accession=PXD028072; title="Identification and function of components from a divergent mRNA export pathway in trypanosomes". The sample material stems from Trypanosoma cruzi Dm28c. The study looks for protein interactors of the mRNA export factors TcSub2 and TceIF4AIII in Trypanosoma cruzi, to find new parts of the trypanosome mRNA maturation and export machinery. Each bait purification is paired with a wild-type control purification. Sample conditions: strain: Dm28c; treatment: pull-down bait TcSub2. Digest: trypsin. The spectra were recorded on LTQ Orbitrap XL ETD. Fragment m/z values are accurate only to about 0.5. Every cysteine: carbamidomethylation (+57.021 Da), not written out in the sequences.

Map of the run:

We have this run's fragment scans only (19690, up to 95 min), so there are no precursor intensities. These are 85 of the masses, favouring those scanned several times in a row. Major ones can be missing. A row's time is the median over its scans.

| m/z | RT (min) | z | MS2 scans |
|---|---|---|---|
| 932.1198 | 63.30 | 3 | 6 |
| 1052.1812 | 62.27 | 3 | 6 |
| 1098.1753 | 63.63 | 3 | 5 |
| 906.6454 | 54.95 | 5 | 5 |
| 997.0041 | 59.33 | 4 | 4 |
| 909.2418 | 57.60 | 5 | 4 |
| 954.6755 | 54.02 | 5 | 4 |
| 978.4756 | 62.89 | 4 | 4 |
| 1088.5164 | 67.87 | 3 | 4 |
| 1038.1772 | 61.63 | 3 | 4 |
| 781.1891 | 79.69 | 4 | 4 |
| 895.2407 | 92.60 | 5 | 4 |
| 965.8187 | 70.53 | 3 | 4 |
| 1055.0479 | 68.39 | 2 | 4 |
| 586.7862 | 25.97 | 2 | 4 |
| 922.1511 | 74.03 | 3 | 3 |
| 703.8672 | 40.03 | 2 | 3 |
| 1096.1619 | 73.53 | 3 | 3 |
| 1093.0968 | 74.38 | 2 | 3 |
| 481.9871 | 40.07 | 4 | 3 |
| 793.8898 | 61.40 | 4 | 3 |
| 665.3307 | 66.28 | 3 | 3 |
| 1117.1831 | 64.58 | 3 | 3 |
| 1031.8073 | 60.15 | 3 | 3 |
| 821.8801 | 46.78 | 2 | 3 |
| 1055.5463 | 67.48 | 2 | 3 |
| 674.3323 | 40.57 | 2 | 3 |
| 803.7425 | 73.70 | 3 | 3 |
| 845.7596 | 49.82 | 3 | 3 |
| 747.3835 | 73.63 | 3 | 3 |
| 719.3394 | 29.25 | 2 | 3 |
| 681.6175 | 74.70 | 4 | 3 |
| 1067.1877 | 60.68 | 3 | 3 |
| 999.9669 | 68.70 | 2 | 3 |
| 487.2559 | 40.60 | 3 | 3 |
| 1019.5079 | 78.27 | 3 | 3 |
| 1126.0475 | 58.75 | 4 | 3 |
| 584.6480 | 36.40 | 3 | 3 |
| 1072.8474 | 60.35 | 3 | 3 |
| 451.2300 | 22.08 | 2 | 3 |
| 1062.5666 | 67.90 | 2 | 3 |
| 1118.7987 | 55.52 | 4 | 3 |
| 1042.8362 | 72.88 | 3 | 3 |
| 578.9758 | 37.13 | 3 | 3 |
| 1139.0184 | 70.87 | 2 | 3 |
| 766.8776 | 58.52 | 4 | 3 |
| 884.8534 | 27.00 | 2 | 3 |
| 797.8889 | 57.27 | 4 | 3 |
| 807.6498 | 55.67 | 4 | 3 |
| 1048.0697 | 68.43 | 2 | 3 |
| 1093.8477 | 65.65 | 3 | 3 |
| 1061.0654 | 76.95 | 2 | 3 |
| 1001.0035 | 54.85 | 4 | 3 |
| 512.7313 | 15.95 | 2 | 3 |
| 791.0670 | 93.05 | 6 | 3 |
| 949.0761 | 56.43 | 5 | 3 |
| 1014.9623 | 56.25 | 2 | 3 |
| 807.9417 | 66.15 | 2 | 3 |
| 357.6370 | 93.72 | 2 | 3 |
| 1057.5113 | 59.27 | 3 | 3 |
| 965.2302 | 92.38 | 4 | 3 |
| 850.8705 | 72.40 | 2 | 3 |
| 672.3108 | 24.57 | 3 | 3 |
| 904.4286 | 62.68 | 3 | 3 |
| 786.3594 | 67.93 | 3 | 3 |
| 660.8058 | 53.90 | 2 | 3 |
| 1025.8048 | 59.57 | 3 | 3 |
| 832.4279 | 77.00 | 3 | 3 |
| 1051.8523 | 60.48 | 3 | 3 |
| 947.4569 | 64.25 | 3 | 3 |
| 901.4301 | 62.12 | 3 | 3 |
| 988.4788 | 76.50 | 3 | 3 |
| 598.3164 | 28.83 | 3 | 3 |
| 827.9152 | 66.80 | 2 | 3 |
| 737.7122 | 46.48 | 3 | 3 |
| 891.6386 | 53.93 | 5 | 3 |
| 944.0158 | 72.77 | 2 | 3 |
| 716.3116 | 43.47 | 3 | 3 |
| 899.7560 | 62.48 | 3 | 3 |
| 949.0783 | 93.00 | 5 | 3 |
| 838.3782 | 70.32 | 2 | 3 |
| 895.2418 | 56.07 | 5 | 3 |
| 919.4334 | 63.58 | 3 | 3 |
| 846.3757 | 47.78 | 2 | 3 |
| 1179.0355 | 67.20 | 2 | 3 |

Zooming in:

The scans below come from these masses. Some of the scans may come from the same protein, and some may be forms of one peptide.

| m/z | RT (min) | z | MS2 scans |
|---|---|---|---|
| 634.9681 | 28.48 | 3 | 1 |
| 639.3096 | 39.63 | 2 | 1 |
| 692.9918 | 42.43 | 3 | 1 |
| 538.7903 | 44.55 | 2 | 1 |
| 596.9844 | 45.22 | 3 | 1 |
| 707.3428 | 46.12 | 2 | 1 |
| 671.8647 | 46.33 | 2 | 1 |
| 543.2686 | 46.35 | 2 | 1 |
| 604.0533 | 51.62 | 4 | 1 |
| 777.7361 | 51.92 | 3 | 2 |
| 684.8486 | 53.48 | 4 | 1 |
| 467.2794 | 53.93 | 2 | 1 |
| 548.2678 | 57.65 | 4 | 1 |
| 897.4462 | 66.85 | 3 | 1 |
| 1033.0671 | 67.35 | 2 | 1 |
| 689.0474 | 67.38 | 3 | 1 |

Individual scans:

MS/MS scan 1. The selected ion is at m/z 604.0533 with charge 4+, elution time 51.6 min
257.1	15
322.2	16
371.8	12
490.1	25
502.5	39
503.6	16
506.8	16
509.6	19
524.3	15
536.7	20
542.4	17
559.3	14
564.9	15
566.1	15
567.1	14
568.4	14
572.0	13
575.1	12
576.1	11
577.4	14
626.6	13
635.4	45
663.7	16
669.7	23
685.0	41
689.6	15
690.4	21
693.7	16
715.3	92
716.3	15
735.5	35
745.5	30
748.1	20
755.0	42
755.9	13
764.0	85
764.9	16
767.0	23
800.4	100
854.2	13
What each peak is: no assignments
Proposed peptide: not identified

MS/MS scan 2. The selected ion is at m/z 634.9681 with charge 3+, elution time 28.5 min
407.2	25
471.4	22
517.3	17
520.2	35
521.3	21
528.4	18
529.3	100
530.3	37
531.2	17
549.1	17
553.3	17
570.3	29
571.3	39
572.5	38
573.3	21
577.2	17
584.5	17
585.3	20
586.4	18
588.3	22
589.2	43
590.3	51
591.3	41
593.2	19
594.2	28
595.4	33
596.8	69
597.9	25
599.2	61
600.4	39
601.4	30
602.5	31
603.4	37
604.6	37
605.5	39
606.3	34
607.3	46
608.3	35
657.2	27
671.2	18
What each peak is:
* 529.3 = y5
* 657.2 = y6
* 471.4 = y10++
* 585.3 = b5-NH3
* 530.3 = y5 isotope
Proposed peptide: DRICGACEGGGIKPGAER (confidence 0.60)
From: Putative heat shock protein DNAJ (C4B63_58g135, A0A2V2UZG5), if the peptide is right

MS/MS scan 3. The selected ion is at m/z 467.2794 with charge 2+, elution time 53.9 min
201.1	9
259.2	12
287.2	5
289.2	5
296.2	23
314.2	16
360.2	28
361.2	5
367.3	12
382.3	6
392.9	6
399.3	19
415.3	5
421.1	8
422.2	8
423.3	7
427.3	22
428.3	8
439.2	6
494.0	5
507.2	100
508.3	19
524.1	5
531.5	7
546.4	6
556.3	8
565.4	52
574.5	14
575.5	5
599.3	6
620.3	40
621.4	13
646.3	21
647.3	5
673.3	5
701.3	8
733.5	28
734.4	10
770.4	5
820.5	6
What each peak is:
* 289.2 = y2
* 360.2 = y3
* 507.2 = y4
* 620.3 = y5
* 733.5 = y6
* 367.3 = y6++
* 820.5 = y7
* 201.1 = b2
* 314.2 = b3
* 427.3 = b4
* 574.5 = b5
* 296.2 = b3-H2O
* 556.3 = b5-H2O
* 399.3 = a4
* 546.4 = a5
* 361.2 = y3 isotope
* 428.3 = b4 isotope
* 508.3 = y4 isotope
* 575.5 = b5 isotope
* 621.4 = y5 isotope
* 734.4 = y6 isotope
Proposed peptide: LSLLFANR (confidence 0.99)
From: NADH-cytochrome b5 reductase (TCDM_10092, V5B8B1)

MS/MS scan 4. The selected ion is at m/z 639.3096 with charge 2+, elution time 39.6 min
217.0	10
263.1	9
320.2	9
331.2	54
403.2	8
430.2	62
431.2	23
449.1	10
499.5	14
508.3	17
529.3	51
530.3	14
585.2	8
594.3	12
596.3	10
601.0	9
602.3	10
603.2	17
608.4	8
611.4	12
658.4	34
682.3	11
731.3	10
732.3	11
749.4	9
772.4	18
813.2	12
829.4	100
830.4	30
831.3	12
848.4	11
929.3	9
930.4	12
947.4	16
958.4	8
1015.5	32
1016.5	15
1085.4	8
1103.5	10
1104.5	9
What each peak is:
* 331.2 = y3
* 430.2 = y4
* 529.3 = y5
* 658.4 = y6
* 772.4 = y7
* 829.4 = y8
* 958.4 = y9
* 1015.5 = y10
* 508.3 = y10++
* 263.1 = b2
* 320.2 = b3
* 449.1 = b4
* 749.4 = b7
* 848.4 = b8
* 947.4 = b9
* 1103.5 = b11
* 603.2 = b6-NH3
* 732.3 = b7-NH3
* 929.3 = b9-H2O
* 930.4 = b9-NH3
* 1085.4 = b11-H2O
* 530.3 = y5 isotope
* 830.4 = y8 isotope
* 1016.5 = y10 isotope
* 1104.5 = b11 isotope
Proposed peptide: FDGEGNEVVGVR (confidence 0.99)
From: Putative heat shock protein DNAJ (C4B63_58g135, A0A2V2UZG5)

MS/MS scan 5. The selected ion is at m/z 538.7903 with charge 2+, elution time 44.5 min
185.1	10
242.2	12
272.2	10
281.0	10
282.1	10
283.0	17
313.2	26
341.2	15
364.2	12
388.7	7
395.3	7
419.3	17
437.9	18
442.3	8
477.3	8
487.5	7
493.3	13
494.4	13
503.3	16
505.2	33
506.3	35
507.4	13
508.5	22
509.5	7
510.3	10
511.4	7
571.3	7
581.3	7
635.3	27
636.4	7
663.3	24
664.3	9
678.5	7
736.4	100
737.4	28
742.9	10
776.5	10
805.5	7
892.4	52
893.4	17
What each peak is:
* 272.2 = y2
* 419.3 = y3
* 506.3 = y4
* 635.3 = y5
* 736.4 = y6
* 892.4 = y8
* 503.3 = y9++
* 185.1 = b2
* 242.2 = b3
* 341.2 = b4
* 442.3 = b5
* 571.3 = b6
* 805.5 = b8
* 437.9 = y8-H2O++
* 313.2 = a4
* 507.4 = y4 isotope
* 636.4 = y5 isotope
* 737.4 = y6 isotope
* 893.4 = y8 isotope
Proposed peptide: ALGVTESFPR (confidence 0.99)
From: Putative heat shock protein DNAJ (C4B63_58g135, A0A2V2UZG5)

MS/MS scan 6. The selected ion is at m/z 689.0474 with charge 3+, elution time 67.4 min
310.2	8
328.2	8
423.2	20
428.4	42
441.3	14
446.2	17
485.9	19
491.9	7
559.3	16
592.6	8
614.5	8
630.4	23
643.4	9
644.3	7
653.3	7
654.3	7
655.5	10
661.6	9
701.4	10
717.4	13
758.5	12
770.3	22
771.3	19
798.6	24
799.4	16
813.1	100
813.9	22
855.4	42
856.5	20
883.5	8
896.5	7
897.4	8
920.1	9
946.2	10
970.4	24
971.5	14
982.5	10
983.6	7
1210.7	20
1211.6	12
What each peak is:
* 559.3 = y4
* 630.4 = y5
* 701.4 = y6
* 758.5 = y7
* 855.4 = y8
* 428.4 = y8++
* 970.4 = y9
* 485.9 = y9++
* 813.1 = y15++
* 920.1 = y17++
* 328.2 = b3
* 441.3 = b4
* 883.5 = b8
* 982.5 = b9
* 491.9 = b9++
* 1210.7 = b11
* 896.5 = b17++
* 946.2 = b18++
* 310.2 = b3-H2O
* 423.2 = b4-H2O
* 856.5 = y8 isotope
* 971.5 = y9 isotope
* 983.6 = b9 isotope
* 1211.6 = b11 isotope
Proposed peptide: LITIPCGQVIDPGAAWVVR (confidence 0.99)
From: Putative heat shock protein DNAJ (C4B63_58g135, A0A2V2UZG5)

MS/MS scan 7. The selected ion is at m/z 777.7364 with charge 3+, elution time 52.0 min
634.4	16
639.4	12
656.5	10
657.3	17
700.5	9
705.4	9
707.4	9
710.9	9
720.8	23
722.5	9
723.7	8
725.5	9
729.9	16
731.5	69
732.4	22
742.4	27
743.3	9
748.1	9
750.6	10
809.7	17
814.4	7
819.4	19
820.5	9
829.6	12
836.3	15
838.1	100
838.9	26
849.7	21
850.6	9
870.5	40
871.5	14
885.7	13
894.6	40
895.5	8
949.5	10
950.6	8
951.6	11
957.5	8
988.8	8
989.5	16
What each peak is:
* 705.4 = y7
* 819.4 = y8
* 731.5 = y14++
* 809.7 = y15++
* 838.1 = y16++
* 894.6 = y17++
* 657.3 = b6
* 870.5 = b8
* 700.5 = b13++
* 814.4 = b15++
* 849.7 = b16++
* 957.5 = b18++
* 639.4 = b6-H2O
* 634.4 = y6 or y12++
* 820.5 = y8 isotope
* 871.5 = b8 isotope
Proposed peptide: ATEELLGRPPSFTLNASETAAR (confidence 0.90)
From: Heat shock protein (TCDM_05266, V5DFF3)

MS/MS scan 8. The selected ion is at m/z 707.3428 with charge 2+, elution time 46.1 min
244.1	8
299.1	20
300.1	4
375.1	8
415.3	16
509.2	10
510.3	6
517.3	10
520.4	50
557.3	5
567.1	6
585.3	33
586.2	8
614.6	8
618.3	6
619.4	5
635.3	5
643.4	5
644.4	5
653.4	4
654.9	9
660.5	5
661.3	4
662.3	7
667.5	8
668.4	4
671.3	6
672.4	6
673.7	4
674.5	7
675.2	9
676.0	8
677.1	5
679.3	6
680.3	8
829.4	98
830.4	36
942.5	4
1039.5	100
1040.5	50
What each peak is:
* 517.3 = y5
* 618.3 = y6
* 829.4 = y8
* 415.3 = y8++
* 942.5 = y9
* 1039.5 = y10
* 520.4 = y10++
* 244.1 = b3
* 375.1 = b4
* 585.3 = b6
* 567.1 = b6-H2O
* 557.3 = a6
* 586.2 = b6 isotope
* 830.4 = y8 isotope
* 1040.5 = y10 isotope
Proposed peptide: GEGMPLPNTGGLDR (confidence 0.99)
From: Putative heat shock protein DNAJ (C4B63_58g135, A0A2V2UZG5)

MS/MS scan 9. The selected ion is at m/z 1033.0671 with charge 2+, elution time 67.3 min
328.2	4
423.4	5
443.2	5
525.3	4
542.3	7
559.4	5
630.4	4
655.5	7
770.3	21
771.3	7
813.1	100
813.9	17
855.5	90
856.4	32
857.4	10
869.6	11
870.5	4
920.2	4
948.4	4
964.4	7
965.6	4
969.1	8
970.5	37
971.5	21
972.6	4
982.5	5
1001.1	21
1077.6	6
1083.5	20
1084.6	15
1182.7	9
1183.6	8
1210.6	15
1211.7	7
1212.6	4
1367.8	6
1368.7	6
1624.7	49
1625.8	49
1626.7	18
The same neutral mass as scan 6, at another charge and at about the same time. Recurring here: scan 6's b9, b11, y4, y5, y8, y9, y15++ and y17++.
What each peak is:
* 559.4 = y4
* 630.4 = y5
* 855.5 = y8
* 970.5 = y9
* 1083.5 = y10
* 1182.7 = y11
* 1367.8 = y13
* 1624.7 = y15
* 813.1 = y15++
* 869.6 = y16++
* 920.2 = y17++
* 328.2 = b3
* 982.5 = b9
* 1210.6 = b11
* 423.4 = b4-H2O
* 964.4 = b9-H2O
* 1077.6 = b10-H2O
* 856.4 = y8 isotope
* 971.5 = y9 isotope
* 1084.6 = y10 isotope
* 1183.6 = y11 isotope
* 1211.7 = b11 isotope
* 1625.8 = y15 isotope
Proposed peptide: LITIPCGQVIDPGAAWVVR (confidence 0.99)
From: Putative heat shock protein DNAJ (C4B63_58g135, A0A2V2UZG5)

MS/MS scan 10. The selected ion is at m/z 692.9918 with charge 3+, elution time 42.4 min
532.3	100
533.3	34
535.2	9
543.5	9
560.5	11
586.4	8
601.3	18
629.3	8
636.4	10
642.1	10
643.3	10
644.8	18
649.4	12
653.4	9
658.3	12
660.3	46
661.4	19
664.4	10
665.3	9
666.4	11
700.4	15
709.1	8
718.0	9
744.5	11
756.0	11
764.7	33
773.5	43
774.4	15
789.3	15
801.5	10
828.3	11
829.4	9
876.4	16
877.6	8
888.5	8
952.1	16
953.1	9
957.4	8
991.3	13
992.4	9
What each peak is:
* 532.3 = y4
* 660.3 = y5
* 789.3 = y6
* 876.4 = y7
* 991.3 = y8
* 828.3 = b7
* 957.4 = b8
* 601.3 = b10++
* 644.8 = b11++
* 773.5 = b13++
* 952.1 = b16++
* 643.3 = y5-NH3
* 700.4 = b6 or b12-H2O++
* 533.3 = y4 isotope
* 661.4 = y5 isotope
* 992.4 = y8 isotope
Proposed peptide: LSHFSQQEEDSEQPFLR (confidence 0.99)
From: Uncharacterized protein (TCDM_01561, V5BYI7)

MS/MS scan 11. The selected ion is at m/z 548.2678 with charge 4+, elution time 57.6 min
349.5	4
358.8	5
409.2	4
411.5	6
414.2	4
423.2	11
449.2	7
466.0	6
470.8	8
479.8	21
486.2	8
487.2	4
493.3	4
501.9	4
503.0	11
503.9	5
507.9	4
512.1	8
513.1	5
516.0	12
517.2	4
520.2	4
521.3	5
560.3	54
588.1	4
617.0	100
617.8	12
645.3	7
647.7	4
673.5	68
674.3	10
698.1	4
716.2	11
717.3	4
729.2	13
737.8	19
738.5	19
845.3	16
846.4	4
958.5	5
What each peak is:
* 845.3 = y8
* 423.2 = y8++
* 673.5 = b12++
* 737.8 = b13++
* 846.4 = y8 isotope
Proposed peptide: GEEETSLPCVDKKGGVNGWK (confidence 0.75)
From: FYVE-type domain-containing protein (TCDM_05361, V5AZ34), if the peptide is right

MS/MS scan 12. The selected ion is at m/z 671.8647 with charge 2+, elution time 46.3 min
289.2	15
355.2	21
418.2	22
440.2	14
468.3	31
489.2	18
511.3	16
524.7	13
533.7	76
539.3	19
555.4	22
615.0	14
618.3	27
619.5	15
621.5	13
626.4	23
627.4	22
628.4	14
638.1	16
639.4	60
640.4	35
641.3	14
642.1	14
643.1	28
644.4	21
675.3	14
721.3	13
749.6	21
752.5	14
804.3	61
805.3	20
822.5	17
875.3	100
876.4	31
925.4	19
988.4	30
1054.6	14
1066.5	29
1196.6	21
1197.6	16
What each peak is:
* 289.2 = y3
* 418.2 = y4
* 489.2 = y5
* 618.3 = y6
* 675.3 = y7
* 804.3 = y8
* 875.3 = y9
* 988.4 = y10
* 355.2 = b4
* 468.3 = b5
* 539.3 = b6
* 925.4 = b10
* 1054.6 = b11
* 1196.6 = b13
* 440.2 = a5
* 511.3 = a6
* 619.5 = y6 isotope
* 805.3 = y8 isotope
* 876.4 = y9 isotope
Proposed peptide: GAILLAEGEAEAAK (confidence 0.99)
From: Prohibitin (TCDM_03718, V5DJR3)

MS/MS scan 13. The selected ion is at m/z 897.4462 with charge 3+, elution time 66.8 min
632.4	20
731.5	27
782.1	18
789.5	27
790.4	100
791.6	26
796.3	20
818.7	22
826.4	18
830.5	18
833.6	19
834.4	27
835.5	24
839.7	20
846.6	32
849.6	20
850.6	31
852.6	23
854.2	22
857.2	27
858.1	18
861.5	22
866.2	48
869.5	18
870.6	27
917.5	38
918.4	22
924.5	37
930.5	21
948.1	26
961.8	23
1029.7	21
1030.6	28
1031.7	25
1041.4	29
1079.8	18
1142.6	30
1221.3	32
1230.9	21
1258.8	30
What each peak is:
* 632.4 = y6
* 731.5 = y7
* 846.6 = y8
* 917.5 = y9
* 1030.6 = y10
* 948.1 = y19++
* 1029.7 = y20++
* 796.3 = b8
* 924.5 = b9
* 1221.3 = b25-H2O++
* 1258.8 = y12 or b26++
* 918.4 = y9 isotope
Proposed peptide: AMSSGQAYQPAGAVLNNLADVEGTLGR (confidence 0.90)
From: NADH-cytochrome b5 reductase (TCDM_10092, V5B8B1)

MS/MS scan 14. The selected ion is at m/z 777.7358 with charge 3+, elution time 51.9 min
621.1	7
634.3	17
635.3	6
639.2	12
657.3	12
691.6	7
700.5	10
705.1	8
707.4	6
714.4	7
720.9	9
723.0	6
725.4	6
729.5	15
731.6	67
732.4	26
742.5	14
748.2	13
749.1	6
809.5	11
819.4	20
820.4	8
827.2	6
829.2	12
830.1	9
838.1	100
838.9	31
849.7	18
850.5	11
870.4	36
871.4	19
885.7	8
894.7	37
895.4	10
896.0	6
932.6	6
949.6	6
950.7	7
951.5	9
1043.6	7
Same precursor as scan 7 and at about the same time. Recurring here: that scan's b8, b13++, b16++, y8, y14++, y15++, y16++ and y17++.
What each peak is:
* 634.3 = y6
* 819.4 = y8
* 932.6 = y9
* 731.6 = y14++
* 809.5 = y15++
* 838.1 = y16++
* 894.7 = y17++
* 657.3 = b6
* 714.4 = b7
* 870.4 = b8
* 700.5 = b13++
* 849.7 = b16++
* 1043.6 = b20++
* 949.6 = b9-H2O
* 635.3 = y6 isotope
* 820.4 = y8 isotope
* 871.4 = b8 isotope
Proposed peptide: ATEELLGRPPSFTLNASETAAR (confidence 0.90)
From: Heat shock protein (TCDM_05266, V5DFF3)

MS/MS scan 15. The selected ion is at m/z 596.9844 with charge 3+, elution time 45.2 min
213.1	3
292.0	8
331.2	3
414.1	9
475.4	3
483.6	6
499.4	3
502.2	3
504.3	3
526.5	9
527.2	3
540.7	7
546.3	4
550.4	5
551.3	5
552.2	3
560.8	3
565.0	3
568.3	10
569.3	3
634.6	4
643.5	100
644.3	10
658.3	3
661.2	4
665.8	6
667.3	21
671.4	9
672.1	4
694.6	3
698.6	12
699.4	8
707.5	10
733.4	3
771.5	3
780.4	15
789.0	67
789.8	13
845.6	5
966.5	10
What each peak is:
* 661.2 = y5
* 331.2 = y5++
* 643.5 = y11++
* 707.5 = y12++
* 789.0 = y13++
* 526.5 = y13+++
* 845.6 = y14++
* 213.1 = b2
* 504.3 = b4
* 565.0 = b10++
* 698.6 = y12-H2O++
* 671.4 = b6-NH3
* 499.4 = b9-H2O++
Proposed peptide: VLYQPSVNNLSHVYR (confidence 0.99)
From: Prohibitin (TCDM_03718, V5DJR3)

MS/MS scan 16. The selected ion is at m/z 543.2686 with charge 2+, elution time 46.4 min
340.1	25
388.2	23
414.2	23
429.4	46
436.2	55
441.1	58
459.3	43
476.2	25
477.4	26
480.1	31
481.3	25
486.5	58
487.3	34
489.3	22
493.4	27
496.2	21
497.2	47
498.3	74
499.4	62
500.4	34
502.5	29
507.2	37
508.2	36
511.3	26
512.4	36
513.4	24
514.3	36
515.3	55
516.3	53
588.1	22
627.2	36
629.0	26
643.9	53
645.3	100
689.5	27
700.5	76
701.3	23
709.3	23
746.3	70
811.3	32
What each peak is: no assignments
Proposed peptide: unassigned

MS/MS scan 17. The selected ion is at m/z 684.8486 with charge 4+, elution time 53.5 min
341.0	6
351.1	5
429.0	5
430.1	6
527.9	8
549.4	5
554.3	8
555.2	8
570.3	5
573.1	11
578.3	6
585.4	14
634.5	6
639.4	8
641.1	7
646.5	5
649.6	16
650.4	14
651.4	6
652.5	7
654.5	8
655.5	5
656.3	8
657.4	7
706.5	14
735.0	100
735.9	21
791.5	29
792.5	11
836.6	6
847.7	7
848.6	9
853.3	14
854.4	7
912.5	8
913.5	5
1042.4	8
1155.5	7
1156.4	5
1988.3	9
What each peak is:
* 585.4 = y10++
* 649.6 = y11++
* 706.5 = y12++
* 735.0 = y13++
* 791.5 = y14++
* 912.5 = y16++
* 1042.4 = b8
* 1155.5 = b9
* 578.3 = b9++
* 570.3 = b5-NH3
* 654.5 = b11-H2O++
* 1156.4 = b9 isotope
Proposed peptide: VKETEYYEILGLEAEATEHDIKR (confidence 0.90)
From: Putative heat shock protein DNAJ (C4B63_58g135, A0A2V2UZG5)

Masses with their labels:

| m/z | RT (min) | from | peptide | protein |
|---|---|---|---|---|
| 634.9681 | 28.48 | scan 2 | DRICGACEGGGIKPGAER (uncertain) | Putative heat shock protein DNAJ (A0A2V2UZG5), if the peptide is right |
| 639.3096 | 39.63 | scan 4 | FDGEGNEVVGVR | Putative heat shock protein DNAJ (A0A2V2UZG5) |
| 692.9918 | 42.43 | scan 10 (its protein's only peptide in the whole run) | LSHFSQQEEDSEQPFLR | Uncharacterized protein (V5BYI7) (rests on one peptide) |
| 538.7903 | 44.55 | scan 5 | ALGVTESFPR | Putative heat shock protein DNAJ (A0A2V2UZG5) |
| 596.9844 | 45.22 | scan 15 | VLYQPSVNNLSHVYR | Prohibitin (V5DJR3) |
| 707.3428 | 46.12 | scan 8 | GEGMPLPNTGGLDR | Putative heat shock protein DNAJ (A0A2V2UZG5) |
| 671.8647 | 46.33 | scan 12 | GAILLAEGEAEAAK | Prohibitin (V5DJR3) |
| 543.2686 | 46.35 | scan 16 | unknown | - |
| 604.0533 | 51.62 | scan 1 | unknown | - |
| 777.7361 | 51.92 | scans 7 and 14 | ATEELLGRPPSFTLNASETAAR | Heat shock protein (V5DFF3) |
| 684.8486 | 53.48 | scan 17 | VKETEYYEILGLEAEATEHDIKR | Putative heat shock protein DNAJ (A0A2V2UZG5) |
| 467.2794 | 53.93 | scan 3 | LSLLFANR | NADH-cytochrome b5 reductase (V5B8B1) |
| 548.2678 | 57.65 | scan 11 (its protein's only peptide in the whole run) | GEEETSLPCVDKKGGVNGWK (uncertain) | FYVE-type domain-containing protein (V5AZ34), if the peptide is right (rests on one peptide) |
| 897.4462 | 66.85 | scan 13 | AMSSGQAYQPAGAVLNNLADVEGTLGR | NADH-cytochrome b5 reductase (V5B8B1) |
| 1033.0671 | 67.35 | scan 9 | LITIPCGQVIDPGAAWVVR | Putative heat shock protein DNAJ (A0A2V2UZG5) |
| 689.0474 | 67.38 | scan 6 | LITIPCGQVIDPGAAWVVR | Putative heat shock protein DNAJ (A0A2V2UZG5) |

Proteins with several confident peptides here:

- Scans 3 and 13: 2 peptides of NADH-cytochrome b5 reductase (TCDM_10092, V5B8B1). These scans cover residues 179-186 and 271-297 of its 308 residues.
- Scans 4, 5, 6, 8, 9 and 17: 5 peptides of Putative heat shock protein DNAJ (C4B63_58g135, A0A2V2UZG5). These scans cover residues 2-24, 228-239, 291-323 and 349-358 of its 421 residues. Scan 2 may belong here too.
- Scans 12 and 15: 2 peptides of Prohibitin (TCDM_03718, V5DJR3). These scans cover residues 115-129 and 230-243 of its 306 residues.